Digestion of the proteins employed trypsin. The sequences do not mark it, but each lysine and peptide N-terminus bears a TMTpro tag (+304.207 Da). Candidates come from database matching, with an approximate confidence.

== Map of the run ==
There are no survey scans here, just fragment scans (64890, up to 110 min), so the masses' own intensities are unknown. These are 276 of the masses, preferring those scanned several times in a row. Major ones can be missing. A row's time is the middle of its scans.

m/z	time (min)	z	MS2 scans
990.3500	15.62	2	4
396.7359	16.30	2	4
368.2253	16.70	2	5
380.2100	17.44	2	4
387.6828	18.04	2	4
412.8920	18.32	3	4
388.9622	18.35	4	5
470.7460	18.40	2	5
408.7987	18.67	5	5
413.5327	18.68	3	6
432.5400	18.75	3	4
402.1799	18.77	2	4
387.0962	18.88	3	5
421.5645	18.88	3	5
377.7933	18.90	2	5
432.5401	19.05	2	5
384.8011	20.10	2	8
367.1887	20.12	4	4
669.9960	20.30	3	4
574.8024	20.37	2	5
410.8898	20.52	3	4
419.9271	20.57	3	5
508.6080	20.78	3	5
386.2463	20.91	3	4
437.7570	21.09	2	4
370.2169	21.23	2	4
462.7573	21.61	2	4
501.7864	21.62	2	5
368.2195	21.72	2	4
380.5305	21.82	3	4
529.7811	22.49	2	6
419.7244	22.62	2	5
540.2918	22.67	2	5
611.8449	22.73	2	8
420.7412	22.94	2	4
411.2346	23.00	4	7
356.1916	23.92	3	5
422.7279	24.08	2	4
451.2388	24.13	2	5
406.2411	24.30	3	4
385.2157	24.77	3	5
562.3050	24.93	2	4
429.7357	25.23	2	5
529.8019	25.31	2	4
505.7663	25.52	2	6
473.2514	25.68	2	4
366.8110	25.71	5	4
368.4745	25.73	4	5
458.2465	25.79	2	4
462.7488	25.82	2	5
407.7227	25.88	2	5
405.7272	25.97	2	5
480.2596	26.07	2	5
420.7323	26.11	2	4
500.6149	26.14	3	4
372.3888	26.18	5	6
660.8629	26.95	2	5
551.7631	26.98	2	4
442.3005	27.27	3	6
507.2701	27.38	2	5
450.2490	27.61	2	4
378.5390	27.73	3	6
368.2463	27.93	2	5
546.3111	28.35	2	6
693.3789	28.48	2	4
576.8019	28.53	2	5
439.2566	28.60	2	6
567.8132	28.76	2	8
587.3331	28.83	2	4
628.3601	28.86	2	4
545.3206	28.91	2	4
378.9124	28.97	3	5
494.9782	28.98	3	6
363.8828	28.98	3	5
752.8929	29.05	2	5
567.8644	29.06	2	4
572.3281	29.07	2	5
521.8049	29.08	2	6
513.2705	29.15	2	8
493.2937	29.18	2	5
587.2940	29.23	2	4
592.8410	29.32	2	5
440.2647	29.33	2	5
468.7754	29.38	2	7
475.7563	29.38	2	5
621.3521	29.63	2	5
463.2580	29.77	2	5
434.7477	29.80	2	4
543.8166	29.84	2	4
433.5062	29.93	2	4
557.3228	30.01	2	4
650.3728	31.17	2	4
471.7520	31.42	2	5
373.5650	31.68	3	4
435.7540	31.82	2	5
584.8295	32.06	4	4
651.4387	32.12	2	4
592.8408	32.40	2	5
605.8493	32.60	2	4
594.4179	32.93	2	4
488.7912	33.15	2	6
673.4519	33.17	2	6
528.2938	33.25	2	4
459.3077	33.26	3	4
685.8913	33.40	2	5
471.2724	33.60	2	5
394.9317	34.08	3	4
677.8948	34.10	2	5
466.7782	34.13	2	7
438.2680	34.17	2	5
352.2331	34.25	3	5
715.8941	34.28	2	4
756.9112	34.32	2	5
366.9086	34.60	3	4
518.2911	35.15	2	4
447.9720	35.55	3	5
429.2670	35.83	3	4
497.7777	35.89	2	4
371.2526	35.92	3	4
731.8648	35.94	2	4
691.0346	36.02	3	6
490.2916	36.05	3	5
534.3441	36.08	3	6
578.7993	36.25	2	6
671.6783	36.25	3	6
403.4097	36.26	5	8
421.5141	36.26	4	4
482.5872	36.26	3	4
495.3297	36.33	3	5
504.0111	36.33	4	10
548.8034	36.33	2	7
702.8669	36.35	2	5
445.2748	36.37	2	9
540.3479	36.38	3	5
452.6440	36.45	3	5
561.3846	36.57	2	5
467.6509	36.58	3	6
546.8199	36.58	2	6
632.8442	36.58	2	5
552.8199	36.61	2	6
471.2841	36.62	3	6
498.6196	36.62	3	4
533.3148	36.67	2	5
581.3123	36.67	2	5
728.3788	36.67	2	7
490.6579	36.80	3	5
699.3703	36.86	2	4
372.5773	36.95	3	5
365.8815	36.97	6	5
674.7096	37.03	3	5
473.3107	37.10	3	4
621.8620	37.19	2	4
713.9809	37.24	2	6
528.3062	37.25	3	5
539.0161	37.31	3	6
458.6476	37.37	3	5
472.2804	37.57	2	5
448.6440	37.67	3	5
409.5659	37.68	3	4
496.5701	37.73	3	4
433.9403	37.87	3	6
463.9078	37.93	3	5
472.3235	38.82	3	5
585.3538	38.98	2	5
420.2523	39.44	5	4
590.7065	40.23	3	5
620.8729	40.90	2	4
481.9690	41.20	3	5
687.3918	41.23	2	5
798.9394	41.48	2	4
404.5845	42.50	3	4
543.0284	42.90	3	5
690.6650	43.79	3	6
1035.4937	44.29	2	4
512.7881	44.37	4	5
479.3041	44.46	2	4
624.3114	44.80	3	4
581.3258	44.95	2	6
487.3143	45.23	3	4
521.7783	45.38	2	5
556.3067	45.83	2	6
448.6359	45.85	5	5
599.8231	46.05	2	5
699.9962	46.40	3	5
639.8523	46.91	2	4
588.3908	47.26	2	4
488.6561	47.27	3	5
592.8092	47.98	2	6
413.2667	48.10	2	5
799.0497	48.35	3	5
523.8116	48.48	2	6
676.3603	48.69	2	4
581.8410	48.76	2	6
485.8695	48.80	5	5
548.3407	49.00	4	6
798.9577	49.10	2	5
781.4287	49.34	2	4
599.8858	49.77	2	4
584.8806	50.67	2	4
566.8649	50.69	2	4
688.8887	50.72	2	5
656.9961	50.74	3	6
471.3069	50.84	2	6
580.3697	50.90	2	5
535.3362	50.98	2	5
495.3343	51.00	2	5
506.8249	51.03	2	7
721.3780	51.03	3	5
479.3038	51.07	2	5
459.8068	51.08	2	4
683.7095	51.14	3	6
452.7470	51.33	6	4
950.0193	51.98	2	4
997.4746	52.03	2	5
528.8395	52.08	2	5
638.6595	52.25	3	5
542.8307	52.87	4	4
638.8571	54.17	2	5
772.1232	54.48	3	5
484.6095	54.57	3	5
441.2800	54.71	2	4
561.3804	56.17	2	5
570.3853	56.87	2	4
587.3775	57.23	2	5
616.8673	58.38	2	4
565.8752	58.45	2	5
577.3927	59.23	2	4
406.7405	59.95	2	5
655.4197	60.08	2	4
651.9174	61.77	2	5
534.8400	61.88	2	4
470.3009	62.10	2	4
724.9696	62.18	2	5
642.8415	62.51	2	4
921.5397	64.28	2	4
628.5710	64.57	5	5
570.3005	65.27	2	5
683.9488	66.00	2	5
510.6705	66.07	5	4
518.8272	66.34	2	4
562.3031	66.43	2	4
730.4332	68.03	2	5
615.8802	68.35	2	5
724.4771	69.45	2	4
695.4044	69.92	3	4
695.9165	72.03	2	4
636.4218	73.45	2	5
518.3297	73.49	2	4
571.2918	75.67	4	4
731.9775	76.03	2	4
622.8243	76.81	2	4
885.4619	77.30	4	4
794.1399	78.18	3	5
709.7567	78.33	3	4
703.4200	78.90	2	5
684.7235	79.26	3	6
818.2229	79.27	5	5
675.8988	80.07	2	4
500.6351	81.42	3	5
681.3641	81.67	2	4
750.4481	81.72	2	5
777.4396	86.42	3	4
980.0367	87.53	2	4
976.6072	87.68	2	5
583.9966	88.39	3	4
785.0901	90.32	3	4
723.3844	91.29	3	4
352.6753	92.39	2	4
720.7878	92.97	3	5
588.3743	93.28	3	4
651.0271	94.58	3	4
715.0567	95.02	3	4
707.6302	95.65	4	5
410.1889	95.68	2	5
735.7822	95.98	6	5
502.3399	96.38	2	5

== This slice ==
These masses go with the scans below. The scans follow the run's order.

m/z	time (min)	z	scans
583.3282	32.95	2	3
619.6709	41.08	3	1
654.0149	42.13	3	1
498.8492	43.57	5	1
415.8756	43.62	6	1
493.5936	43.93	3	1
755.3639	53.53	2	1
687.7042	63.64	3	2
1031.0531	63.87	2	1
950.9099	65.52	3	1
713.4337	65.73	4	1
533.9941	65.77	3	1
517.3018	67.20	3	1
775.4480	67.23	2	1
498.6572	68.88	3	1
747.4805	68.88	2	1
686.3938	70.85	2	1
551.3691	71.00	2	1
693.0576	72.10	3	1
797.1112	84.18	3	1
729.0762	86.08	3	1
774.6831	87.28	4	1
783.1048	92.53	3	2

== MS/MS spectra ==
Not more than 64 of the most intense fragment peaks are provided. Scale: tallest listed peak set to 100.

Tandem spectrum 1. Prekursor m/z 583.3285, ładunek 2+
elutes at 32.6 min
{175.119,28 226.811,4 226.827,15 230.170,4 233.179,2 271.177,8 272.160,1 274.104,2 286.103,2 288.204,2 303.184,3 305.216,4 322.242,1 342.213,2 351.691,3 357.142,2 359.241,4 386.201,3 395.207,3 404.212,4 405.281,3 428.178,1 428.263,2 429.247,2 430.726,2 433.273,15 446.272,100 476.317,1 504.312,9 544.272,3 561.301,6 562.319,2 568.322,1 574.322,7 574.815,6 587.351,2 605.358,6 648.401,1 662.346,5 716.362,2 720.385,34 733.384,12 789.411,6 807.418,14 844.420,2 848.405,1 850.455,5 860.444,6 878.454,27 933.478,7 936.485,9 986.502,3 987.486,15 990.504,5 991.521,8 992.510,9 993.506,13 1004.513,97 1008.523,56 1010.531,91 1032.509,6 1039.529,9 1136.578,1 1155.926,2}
Fragment ions: y1 at 175.119, y2-NH3 at 271.177, int SAL at 272.160, int DSA at 274.104, y2 at 288.204, intact tag at 305.216, y3-NH3 at 342.213, y3 at 359.241, a1 at 405.281, y4-H2O at 428.263, y4-NH3 at 429.247, b1 at 433.273, y4 at 446.272, a2 at 476.317, b2 at 504.312, y5-NH3 at 544.272, y5 at 561.301, prec-H2O++ at 574.322, prec-NH3++ at 574.815, b3-H2O at 587.351, b3 at 605.358, y6 at 662.346, y7-NH3 at 716.362, b4 at 720.385, y7 at 733.384, b5-H2O at 789.411, b5 at 807.418, a6 at 850.455, b6-H2O at 860.444, b6 at 878.454
Assignment: QATDSALR
Estimated probability: 99%
Also possible: -

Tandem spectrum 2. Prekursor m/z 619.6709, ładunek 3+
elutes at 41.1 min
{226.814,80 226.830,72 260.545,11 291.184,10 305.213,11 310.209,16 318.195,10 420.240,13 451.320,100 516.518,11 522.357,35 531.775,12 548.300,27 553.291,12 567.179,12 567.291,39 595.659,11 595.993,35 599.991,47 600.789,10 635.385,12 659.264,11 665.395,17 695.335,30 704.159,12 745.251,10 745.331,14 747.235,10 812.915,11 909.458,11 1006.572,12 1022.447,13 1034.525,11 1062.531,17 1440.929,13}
Fragment ions: nothing assigned
Assignment: unassigned

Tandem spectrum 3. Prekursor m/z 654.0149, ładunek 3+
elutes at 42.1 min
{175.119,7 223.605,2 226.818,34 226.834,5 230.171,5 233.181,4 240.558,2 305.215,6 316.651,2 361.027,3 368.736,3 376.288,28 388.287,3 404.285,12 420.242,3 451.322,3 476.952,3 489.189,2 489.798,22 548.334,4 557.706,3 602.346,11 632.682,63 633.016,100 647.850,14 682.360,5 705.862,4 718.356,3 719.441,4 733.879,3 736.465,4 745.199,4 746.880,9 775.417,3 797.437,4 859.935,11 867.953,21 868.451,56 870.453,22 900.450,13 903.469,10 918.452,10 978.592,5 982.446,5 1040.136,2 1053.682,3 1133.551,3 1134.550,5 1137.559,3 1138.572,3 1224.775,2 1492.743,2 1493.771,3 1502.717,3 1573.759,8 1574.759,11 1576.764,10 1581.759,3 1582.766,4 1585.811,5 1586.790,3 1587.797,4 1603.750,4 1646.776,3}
Fragment ions: y1 at 175.119, intact tag at 305.215, y3++ at 368.736, a1 at 376.288, b1 at 404.285, y5++ at 489.798, b3-CH4SO at 602.346, prec-CH4SO+++ at 632.682, prec-CH4SO+++ 13C at 633.016, y8++ at 647.850, y3-NH3 at 719.441, y3 at 736.465, b6-CH4SO at 918.452, y5 at 978.592, b6 at 982.446
Assignment: VM(+15.99)DSNDLEKER
Estimated probability: 98%
Also possible: -

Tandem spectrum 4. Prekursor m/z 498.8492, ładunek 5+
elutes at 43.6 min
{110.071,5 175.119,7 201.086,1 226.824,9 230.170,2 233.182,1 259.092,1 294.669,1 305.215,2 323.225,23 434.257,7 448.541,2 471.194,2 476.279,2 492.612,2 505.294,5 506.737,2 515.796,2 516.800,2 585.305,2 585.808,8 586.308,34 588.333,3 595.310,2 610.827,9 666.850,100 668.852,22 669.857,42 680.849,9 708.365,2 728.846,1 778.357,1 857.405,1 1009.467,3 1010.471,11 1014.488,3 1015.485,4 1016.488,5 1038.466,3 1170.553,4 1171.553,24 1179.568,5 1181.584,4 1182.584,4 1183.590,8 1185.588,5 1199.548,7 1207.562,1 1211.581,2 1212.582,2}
Fragment ions: Imm-H at 110.071, intact tag at 305.215, b1 at 434.257, y13+++ at 448.541, y5 at 471.194, b2 at 505.294, y10++ at 506.737, b3-H2O at 588.333, y14++ at 728.846, y8 at 778.357
Assignment: EATAEEVLHGHPHGLHGNSGH
Estimated probability: 90%
Also possible: -

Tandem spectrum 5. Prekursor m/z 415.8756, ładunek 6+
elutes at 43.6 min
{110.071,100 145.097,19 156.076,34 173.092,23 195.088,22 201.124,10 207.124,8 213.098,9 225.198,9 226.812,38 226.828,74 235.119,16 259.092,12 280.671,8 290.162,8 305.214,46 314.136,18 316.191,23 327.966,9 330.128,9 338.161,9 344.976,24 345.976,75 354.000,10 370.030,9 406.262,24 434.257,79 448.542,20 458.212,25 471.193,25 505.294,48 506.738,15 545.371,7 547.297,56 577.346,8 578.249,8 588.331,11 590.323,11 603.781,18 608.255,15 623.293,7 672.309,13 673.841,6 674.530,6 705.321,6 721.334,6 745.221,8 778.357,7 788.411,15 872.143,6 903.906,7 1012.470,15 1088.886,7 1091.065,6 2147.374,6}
Same neutral mass as scan 4, in a different charge state and at about the same time. The peaks in common include scan 4's b1, b2, y5, y8, y10++ and y13+++.
Fragment ions: Imm-H at 110.071, int AT-CO at 145.097, y1 at 156.076, int AT at 173.092, y2-H2O at 195.088, int HP-CO at 207.124, y2 at 213.098, int HP at 235.119, int EE at 259.092, intact tag at 305.214, int AEE at 330.128, y10+++ at 338.161, a1 at 406.262, b1 at 434.257, y13+++ at 448.542, y9++ at 458.212, y5 at 471.193, b2 at 505.294, y10++ at 506.738, b3-H2O at 588.331, y12++ at 603.781, y6 at 608.255, y13++ at 672.309, y7 at 721.334, y8 at 778.357, b12++ at 788.411, y10 at 1012.470
Assignment: EATAEEVLHGHPHGLHGNSGH
Estimated probability: 99%
Also possible: -

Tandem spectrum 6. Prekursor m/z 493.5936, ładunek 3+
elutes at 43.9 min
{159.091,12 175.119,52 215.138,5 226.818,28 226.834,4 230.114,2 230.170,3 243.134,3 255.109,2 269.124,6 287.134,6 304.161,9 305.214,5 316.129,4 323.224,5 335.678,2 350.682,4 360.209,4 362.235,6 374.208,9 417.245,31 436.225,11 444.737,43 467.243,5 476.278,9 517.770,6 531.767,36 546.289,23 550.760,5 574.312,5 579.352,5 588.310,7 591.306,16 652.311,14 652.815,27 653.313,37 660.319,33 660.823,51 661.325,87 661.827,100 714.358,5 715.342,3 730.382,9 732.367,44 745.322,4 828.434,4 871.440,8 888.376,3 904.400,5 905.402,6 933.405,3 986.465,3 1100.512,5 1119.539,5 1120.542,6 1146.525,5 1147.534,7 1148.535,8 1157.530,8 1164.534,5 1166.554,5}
Fragment ions: Imm-W at 159.091, y1 at 175.119, int EI-CO at 215.138, int EI at 243.134, y2-NH3 at 287.134, y2 at 304.161, intact tag at 305.214, int WE at 316.129, b1 at 362.235, b4++ at 374.208, y3 at 417.245, y6-NH3++ at 436.225, y6++ at 444.737, b5++ at 467.243, b2 at 476.278, b6++ at 531.767, y4 at 546.289, y8-NH3++ at 550.760, b7++ at 588.310, b3 at 591.306, y5-H2O at 714.358, y5-NH3 at 715.342, b4-NH3 at 730.382, y5 at 732.367, y6-NH3 at 871.440, y7-NH3 at 986.465, y8-NH3 at 1100.512
Assignment: GNDRWEIER
Estimated probability: 99%
Also possible: -

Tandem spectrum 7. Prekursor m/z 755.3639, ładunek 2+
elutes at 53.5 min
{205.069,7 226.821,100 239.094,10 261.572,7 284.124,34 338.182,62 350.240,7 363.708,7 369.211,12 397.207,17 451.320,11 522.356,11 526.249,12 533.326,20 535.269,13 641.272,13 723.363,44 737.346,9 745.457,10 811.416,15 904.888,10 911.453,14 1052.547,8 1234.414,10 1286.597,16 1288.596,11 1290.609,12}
Fragment ions: y2 at 338.182, b2 at 535.269, prec-CH4SO++ at 723.363, b4 at 811.416
Assignment: DDIYVM(+15.99)DYR
Estimated probability: 90%
Also possible: -

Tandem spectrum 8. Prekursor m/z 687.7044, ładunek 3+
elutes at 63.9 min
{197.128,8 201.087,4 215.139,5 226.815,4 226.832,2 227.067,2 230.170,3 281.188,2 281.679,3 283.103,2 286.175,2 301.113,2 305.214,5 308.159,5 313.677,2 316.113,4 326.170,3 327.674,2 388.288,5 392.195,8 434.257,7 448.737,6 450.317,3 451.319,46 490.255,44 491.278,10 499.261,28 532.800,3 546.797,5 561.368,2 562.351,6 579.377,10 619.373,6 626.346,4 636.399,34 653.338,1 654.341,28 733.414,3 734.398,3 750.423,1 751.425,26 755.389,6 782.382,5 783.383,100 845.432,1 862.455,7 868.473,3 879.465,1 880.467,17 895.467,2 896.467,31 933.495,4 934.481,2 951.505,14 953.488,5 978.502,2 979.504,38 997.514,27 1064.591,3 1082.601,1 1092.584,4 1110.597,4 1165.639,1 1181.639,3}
Fragment ions: int IT-H2O at 197.128, int AE at 201.087, int IT at 215.139, y2-NH3++ at 281.679, int TLA at 286.175, int DGQ at 301.113, intact tag at 305.214, int AED at 316.113, b1 at 434.257, y1 at 451.319, b2 at 491.278, y7++ at 532.800, y2-H2O at 561.368, y2-NH3 at 562.351, y2 at 579.377, y3-NH3 at 619.373, a3 at 626.346, y3 at 636.399, b3 at 654.341, y4-H2O at 733.414, y4-NH3 at 734.398, y4 at 751.425, a4 at 755.389, b4 at 783.383, y5-H2O at 862.455, a5 at 868.473, y5 at 880.467, b5 at 896.467, y6-H2O at 933.495, y6-NH3 at 934.481, y6 at 951.505, b6-H2O at 979.504, b6 at 997.514, y7 at 1064.591, a7 at 1082.601, b7-H2O at 1092.584, b7 at 1110.597, y8 at 1165.639, b8 at 1181.639
Assignment: EGYEITLAEDGQK
Estimated probability: 99%
Also possible: -

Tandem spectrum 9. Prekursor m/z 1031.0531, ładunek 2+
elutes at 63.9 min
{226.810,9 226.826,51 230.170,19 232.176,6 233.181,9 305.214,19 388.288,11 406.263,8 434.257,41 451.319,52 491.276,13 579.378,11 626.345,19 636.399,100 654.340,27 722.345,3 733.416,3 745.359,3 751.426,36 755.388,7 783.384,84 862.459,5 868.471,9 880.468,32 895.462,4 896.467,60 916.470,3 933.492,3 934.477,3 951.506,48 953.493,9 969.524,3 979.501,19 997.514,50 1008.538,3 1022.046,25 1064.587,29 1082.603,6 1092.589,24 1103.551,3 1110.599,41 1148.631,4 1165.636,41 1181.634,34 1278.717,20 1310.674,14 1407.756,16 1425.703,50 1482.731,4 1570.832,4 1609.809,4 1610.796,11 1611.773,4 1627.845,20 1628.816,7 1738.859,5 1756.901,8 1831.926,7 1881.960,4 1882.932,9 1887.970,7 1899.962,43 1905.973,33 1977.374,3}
The same neutral mass as scan 8, at another charge and at about the same time. Recurring here: scan 8's y1, y2, y3, y4, y5, y6, y7 and y8.
Fragment ions: intact tag at 305.214, a1 at 406.263, b1 at 434.257, y1 at 451.319, b2 at 491.276, y2 at 579.378, a3 at 626.345, y3 at 636.399, b3 at 654.340, y4-H2O at 733.416, y4 at 751.426, a4 at 755.388, b4 at 783.384, y5-H2O at 862.459, a5 at 868.471, y5 at 880.468, b5 at 896.467, y6-H2O at 933.492, y6-NH3 at 934.477, y6 at 951.506, a6 at 969.524, b6-H2O at 979.501, b6 at 997.514, prec-H2O++ at 1022.046, y7 at 1064.587, a7 at 1082.603, b7-H2O at 1092.589, b7 at 1110.599, y8 at 1165.636, b8 at 1181.634, y9 at 1278.717, b9 at 1310.674, y10 at 1407.756, b10 at 1425.703, b11 at 1482.731, y11 at 1570.832, b12 at 1610.796, y12 at 1627.845
Assignment: EGYEITLAEDGQK
Estimated probability: 99%
Also possible: -

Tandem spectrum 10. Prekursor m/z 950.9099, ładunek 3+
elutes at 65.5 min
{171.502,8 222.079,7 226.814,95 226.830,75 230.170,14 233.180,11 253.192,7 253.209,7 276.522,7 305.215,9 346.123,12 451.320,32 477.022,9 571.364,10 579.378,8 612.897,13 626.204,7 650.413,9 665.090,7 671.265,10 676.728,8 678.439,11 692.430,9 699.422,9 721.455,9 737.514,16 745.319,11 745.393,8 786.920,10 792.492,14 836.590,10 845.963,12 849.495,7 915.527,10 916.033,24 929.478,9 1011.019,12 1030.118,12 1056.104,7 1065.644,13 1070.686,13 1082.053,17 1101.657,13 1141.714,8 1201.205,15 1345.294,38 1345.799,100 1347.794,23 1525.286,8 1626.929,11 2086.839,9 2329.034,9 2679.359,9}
Fragment ions: intact tag at 305.215, y1 at 451.320, b5++ at 571.364, y2 at 579.378, y6++ at 612.897, y3 at 650.413, b7++ at 692.430, y4 at 721.455, b1 at 737.514, y5 at 792.492, b2 at 836.590, b11++ at 1030.118, b12++ at 1065.644, b4 at 1070.686, b5 at 1141.714, b10 at 1626.929
Assignment: KVYAAIEAGDKAAAQK
Estimated probability: 99%
Also possible: -

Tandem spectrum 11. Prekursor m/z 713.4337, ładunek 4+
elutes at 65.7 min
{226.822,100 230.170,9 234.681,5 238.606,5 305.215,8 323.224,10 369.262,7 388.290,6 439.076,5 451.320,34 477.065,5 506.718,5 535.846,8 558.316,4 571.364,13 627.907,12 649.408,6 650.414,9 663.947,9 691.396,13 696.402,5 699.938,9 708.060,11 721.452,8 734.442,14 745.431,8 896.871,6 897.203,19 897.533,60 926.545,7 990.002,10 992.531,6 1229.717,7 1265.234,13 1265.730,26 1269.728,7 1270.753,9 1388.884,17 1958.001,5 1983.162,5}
The same neutral mass as scan 10, at another charge and at about the same time. Shared peaks include that scan's b5++, y1, y3 and y4.
Fragment ions: intact tag at 305.215, b1++ at 369.262, y1 at 451.320, b4++ at 535.846, b5++ at 571.364, b6++ at 627.907, y3 at 650.414, y4 at 721.452, y9++ at 734.442, y13++ at 926.545
Assignment: KVYAAIEAGDKAAAQK
Estimated probability: 99%
Also possible: -

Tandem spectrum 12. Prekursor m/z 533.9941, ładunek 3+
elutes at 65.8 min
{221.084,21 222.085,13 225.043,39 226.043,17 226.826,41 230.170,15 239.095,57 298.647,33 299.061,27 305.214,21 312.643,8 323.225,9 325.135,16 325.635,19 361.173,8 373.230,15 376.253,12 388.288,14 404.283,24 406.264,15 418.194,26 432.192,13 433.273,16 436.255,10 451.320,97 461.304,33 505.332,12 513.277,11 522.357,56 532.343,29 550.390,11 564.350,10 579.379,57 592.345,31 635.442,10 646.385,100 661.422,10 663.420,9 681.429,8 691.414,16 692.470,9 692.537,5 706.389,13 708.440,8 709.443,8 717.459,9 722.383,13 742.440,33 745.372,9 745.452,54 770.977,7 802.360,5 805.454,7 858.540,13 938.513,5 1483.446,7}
Fragment ions: intact tag at 305.214, b1 at 376.253, b2 at 433.273, y1 at 451.320, y2-NH3 at 505.332, y2 at 522.357, b3 at 532.343, y3 at 579.379, b4 at 646.385, a5 at 717.459, y4 at 742.440, b5 at 745.452, b6 at 858.540
Assignment: AGVNVLYGAK
Estimated probability: 99%
Also possible: -

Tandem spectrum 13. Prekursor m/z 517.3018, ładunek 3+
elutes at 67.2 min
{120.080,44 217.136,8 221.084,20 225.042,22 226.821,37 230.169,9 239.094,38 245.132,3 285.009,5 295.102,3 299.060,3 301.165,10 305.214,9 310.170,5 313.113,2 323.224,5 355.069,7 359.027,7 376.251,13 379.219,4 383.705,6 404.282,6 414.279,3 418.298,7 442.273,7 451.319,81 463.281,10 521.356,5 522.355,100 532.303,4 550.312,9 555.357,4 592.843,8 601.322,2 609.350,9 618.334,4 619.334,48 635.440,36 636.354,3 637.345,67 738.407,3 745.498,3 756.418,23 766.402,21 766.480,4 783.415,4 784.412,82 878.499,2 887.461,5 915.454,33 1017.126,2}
Fragment ions: Imm-F at 120.080, int ML-CO at 217.136, int ML at 245.132, intact tag at 305.214, b1 at 376.251, y1 at 451.319, b2 at 463.281, y2 at 522.355, b3-H2O at 532.303, b3 at 550.312, a4 at 609.350, b4-H2O at 619.334, y3 at 635.440, b4 at 637.345, a5 at 756.418, b5-H2O at 766.402, y4 at 766.480, b5 at 784.412, a6 at 887.461, b6 at 915.454
Assignment: ASSSFMLAK
Estimated probability: 99%
Also possible: -

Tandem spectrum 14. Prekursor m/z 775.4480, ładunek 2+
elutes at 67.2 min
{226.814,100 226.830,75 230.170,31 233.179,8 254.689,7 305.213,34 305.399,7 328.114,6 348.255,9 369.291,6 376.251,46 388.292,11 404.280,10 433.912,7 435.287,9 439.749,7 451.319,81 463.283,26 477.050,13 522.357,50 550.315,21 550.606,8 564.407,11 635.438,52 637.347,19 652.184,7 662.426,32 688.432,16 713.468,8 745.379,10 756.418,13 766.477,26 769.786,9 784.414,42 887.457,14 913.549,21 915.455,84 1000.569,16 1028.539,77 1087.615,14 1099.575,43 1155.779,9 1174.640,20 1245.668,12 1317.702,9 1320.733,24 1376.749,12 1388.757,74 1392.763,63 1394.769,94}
Same neutral mass as scan 13, in a different charge state and at about the same time. Shared peaks include that scan's b3, b4, b5, b6, y1, y2, y3 and y4.
Fragment ions: intact tag at 305.213, a1 at 348.255, b1 at 376.251, a2 at 435.287, y1 at 451.319, b2 at 463.283, y2 at 522.357, b3 at 550.315, y3 at 635.438, b4 at 637.347, a5 at 756.418, y4 at 766.477, b5 at 784.414, a6 at 887.457, y5 at 913.549, b6 at 915.455, b7 at 1028.539, y7 at 1087.615, b8 at 1099.575, y8 at 1174.640
Assignment: ASSSFMLAK
Estimated probability: 99%
Also possible: -

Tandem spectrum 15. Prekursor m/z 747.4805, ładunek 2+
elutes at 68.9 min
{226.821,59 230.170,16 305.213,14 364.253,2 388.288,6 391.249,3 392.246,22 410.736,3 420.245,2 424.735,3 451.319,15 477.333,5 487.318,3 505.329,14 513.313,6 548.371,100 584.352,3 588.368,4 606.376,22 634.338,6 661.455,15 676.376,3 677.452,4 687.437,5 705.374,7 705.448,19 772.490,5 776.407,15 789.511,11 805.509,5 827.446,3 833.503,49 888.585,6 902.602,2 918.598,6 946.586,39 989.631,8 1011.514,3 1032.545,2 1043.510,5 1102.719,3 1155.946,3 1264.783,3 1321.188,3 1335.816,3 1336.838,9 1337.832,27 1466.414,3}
Fragment ions: intact tag at 305.213, a1 at 364.253, b1 at 392.246, y1 at 451.319, a2 at 477.333, b2-H2O at 487.318, b2 at 505.329, y2 at 548.371, b3-H2O at 588.368, b3 at 606.376, y3 at 661.455, a4 at 677.452, b4-H2O at 687.437, b4 at 705.448, y4-NH3 at 772.490, y4 at 789.511, a5 at 805.509, b5 at 833.503, y5 at 888.585, a6 at 918.598, b6 at 946.586, y6 at 989.631, y7 at 1102.719
Assignment: SITVQLPK
Estimated probability: 99%
Also possible: -

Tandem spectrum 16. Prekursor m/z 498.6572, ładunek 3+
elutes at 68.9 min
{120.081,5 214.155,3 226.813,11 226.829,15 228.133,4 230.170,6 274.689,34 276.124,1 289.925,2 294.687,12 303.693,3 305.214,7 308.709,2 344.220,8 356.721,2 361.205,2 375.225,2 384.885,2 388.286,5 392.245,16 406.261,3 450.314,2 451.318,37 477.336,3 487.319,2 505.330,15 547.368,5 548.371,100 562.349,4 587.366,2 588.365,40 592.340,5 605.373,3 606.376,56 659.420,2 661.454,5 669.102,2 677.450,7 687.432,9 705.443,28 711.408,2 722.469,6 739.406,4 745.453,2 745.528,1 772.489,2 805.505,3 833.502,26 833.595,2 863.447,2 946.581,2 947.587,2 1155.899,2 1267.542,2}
Same neutral mass as scan 15, at another charge and at about the same time. The peaks in common include that scan's b2, b3, b4, b5, b6, y1, y2 and y3.
Fragment ions: int VQ at 228.133, y2++ at 274.689, intact tag at 305.214, b1 at 392.245, y1 at 451.318, a2 at 477.336, b2-H2O at 487.319, b2 at 505.330, y2 at 548.371, b3-H2O at 588.365, b3 at 606.376, y3 at 661.454, a4 at 677.450, b4-H2O at 687.432, b4 at 705.443, y4-NH3 at 772.489, a5 at 805.505, b5 at 833.502, b6 at 946.581
Assignment: SITVQLPK
Estimated probability: 99%
Also possible: -

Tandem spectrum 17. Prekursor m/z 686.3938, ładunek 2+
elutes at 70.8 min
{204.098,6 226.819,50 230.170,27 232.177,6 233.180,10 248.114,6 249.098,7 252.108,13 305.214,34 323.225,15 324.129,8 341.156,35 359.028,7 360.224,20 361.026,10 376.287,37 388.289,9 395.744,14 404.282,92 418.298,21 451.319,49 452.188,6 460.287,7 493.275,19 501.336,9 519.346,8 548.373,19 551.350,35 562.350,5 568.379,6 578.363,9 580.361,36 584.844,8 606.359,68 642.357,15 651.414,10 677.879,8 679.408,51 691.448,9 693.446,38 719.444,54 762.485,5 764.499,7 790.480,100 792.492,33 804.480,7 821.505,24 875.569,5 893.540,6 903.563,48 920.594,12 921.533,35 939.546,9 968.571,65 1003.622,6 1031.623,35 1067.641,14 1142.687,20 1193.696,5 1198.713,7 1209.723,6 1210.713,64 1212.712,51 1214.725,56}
Fragment ions: y2 at 204.098, intact tag at 305.214, y3-NH3 at 324.129, y3 at 341.156, y4-NH3 at 452.188, b2 at 493.275, a3 at 578.363, b8++ at 584.844, b3 at 606.359, prec-NH3++ at 677.879, a4 at 691.448, b4 at 719.444, a5 at 762.485, b5 at 790.480, a6 at 875.569, b6 at 903.563, a7 at 1003.622, b7 at 1031.623
Assignment: GMLIALQHNA
Estimated probability: 75%
Also possible: -

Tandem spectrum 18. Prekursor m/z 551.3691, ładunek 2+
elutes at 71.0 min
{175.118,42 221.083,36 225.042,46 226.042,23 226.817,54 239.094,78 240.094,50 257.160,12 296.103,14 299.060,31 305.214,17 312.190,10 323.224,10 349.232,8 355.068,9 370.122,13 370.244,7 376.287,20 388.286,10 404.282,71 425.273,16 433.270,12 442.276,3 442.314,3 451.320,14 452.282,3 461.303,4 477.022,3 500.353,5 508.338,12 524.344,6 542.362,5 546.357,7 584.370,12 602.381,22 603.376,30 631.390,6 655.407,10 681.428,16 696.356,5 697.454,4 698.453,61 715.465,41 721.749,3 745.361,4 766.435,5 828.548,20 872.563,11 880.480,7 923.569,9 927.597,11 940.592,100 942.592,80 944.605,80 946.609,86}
Fragment ions: y1 at 175.118, y2-NH3 at 257.160, intact tag at 305.214, int PTL at 312.190, y3-NH3 at 370.244, a1 at 376.287, b1 at 404.282, int PTLL at 425.273, y4 at 500.353, int PTLLV at 524.344, prec-H2O++ at 542.362, b3-H2O at 584.370, b3 at 602.381, y6-NH3 at 681.428, b4-H2O at 697.454, y6 at 698.453, b4 at 715.465, b5 at 828.548
Assignment: VPTLLVR
Estimated probability: 70%
Also possible: -

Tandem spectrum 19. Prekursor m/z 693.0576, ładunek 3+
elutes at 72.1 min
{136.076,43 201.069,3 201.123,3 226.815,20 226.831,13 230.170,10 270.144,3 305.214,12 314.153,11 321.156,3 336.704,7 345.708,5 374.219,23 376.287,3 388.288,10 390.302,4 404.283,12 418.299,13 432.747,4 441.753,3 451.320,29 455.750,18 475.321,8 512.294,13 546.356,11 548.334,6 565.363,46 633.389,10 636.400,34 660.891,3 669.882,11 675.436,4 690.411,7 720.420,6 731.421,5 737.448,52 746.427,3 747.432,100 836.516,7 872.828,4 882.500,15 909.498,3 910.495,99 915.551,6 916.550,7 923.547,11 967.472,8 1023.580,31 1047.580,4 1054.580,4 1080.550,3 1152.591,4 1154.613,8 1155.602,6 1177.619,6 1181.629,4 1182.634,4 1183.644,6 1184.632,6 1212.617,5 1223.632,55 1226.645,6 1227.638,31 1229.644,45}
Fragment ions: Imm-Y at 136.076, int VT at 201.123, intact tag at 305.214, a1 at 376.287, b1 at 404.283, y1 at 451.320, b2 at 475.321, b3 at 546.356, y2-NH3 at 548.334, y2 at 565.363, b4 at 633.389, y3 at 636.400, b5 at 690.411, y4-NH3 at 720.420, y4 at 737.448, b6 at 747.432, y5 at 836.516, a7 at 882.500, b7 at 910.495, y6 at 923.547, b8 at 1023.580, y7 at 1054.580, b9 at 1154.613, b10-H2O at 1223.632
Assignment: VAASGGYLMSVTANK
Estimated probability: 99%
Also possible: -

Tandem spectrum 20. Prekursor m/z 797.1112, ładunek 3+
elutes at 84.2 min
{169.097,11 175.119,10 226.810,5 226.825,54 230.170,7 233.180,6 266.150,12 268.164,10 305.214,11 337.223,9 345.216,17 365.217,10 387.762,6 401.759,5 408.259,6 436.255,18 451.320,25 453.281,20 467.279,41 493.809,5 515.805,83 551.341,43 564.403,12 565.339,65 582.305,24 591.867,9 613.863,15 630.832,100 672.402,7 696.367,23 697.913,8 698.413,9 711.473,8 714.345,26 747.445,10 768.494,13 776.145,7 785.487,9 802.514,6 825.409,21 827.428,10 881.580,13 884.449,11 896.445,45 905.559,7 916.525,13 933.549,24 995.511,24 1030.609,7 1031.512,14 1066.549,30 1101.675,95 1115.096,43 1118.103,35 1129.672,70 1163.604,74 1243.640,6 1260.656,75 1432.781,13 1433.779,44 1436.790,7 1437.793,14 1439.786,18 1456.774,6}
Fragment ions: int PA at 169.097, y1 at 175.119, int PPA at 266.150, int PAV at 268.164, intact tag at 305.214, b3++ at 345.216, int VPPA at 365.217, b4++ at 401.759, int PPAVA at 436.255, b5++ at 467.279, b6++ at 515.805, b7++ at 565.339, y11++ at 582.305, b8++ at 613.863, y12++ at 630.832, b3-NH3 at 672.402, y6 at 696.367, b10++ at 697.913, b10++ 13C at 698.413, b11++ at 747.445, b4-NH3 at 785.487, b4 at 802.514, y7 at 825.409, y8 at 896.445, a5 at 905.559, b5-NH3 at 916.525, b5 at 933.549, y9 at 995.511, b6 at 1030.609, y10 at 1066.549, a7 at 1101.675, b7 at 1129.672, y11 at 1163.604, y12-NH3 at 1243.640, y12 at 1260.656, y14 at 1456.774
Assignment: LRDLMPVPPAVAEYSTGLR
Estimated probability: 99%
Also possible: -
Likely also present: MYDLGFIK, 2+, precursor 797.96. Ions: y1 at 451.320, y2 at 564.403, y3 at 711.473, b3 at 714.345, y4 at 768.494, b4 at 827.428, y5 at 881.580, b5 at 884.449, b6 at 1031.512

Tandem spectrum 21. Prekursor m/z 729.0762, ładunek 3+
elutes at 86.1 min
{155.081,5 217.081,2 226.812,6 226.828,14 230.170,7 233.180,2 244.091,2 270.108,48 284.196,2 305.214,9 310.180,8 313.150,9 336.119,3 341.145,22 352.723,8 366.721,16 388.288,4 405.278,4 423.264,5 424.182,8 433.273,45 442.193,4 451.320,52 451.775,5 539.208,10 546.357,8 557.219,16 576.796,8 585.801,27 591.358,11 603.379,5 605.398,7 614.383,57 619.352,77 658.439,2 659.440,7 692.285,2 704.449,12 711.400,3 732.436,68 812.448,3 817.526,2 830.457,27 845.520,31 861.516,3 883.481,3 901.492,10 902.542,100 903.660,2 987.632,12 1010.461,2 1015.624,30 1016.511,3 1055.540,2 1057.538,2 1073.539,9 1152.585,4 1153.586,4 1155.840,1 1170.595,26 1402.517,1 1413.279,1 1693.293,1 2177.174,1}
Fragment ions: int PG at 155.081, int TD at 217.081, int GDA at 244.091, int PGD at 270.108, int ILG at 284.196, intact tag at 305.214, int PGDA at 341.145, a1 at 405.278, b1 at 433.273, int PGDAT at 442.193, y1 at 451.320, int PGDATD at 557.219, y8-H2O++ at 576.796, y8++ at 585.801, a2 at 591.358, y2 at 614.383, b2 at 619.352, y3-H2O at 711.400, b3 at 732.436, y4-H2O at 812.448, a4 at 817.526, y4 at 830.457, b4 at 845.520, y5-H2O at 883.481, y5 at 901.492, b5 at 902.542, a6 at 987.632, b6 at 1015.624, y6 at 1016.511, y7-H2O at 1055.540, y7 at 1073.539, y8-H2O at 1152.585, y8-H2O 13C at 1153.586, y8 at 1170.595
Assignment: QWILGLPGDATDYK
Estimated probability: 99%
Also possible: -

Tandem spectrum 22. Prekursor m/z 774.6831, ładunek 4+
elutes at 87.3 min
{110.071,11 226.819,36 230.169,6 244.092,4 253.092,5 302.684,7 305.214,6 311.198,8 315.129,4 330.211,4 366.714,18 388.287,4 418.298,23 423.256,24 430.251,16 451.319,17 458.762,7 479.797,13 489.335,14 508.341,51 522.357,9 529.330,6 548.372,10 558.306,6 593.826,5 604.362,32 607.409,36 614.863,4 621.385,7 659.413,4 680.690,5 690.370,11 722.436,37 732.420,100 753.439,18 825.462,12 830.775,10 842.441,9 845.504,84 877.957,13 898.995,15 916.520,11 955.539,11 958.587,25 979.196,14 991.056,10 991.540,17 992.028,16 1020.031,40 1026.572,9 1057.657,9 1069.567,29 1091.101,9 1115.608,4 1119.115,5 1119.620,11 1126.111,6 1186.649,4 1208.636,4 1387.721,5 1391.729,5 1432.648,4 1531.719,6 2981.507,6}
Fragment ions: nothing assigned
Assignment: not identified

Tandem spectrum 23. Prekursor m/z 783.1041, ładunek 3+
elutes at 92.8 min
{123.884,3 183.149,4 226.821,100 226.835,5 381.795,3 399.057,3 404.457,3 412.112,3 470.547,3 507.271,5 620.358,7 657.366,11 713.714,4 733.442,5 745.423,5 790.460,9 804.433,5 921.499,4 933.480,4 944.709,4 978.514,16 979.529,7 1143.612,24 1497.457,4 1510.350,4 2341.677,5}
Fragment ions: b2 at 507.271, b3 at 620.358, y6 at 657.366, b4 at 733.442, b5 at 790.460, y7 at 804.433, b6 at 921.499, y8 at 933.480, b7 at 978.514, y10 at 1143.612
Assignment: SN(+0.98)LIGMGILPLEFPQGVTR
Estimated probability: 98%
Also possible: -

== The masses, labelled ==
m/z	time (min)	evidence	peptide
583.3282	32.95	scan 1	QATDSALR
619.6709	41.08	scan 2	no label
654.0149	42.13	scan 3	VM(+15.99)DSNDLEKER
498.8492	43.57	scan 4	EATAEEVLHGHPHGLHGNSGH
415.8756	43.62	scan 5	EATAEEVLHGHPHGLHGNSGH
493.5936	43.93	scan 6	GNDRWEIER
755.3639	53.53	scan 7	DDIYVM(+15.99)DYR
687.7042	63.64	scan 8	EGYEITLAEDGQK
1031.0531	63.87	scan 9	EGYEITLAEDGQK
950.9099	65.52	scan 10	KVYAAIEAGDKAAAQK
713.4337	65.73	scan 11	KVYAAIEAGDKAAAQK
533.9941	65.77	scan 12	AGVNVLYGAK
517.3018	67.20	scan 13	ASSSFMLAK
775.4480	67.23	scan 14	ASSSFMLAK
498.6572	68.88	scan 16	SITVQLPK
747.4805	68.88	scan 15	SITVQLPK
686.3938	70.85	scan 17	GMLIALQHNA (uncertain)
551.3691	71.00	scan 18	VPTLLVR (uncertain)
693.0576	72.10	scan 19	VAASGGYLMSVTANK
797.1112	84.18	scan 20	LRDLMPVPPAVAEYSTGLR
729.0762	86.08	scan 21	QWILGLPGDATDYK
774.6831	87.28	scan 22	no label
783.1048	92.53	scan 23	SN(+0.98)LIGMGILPLEFPQGVTR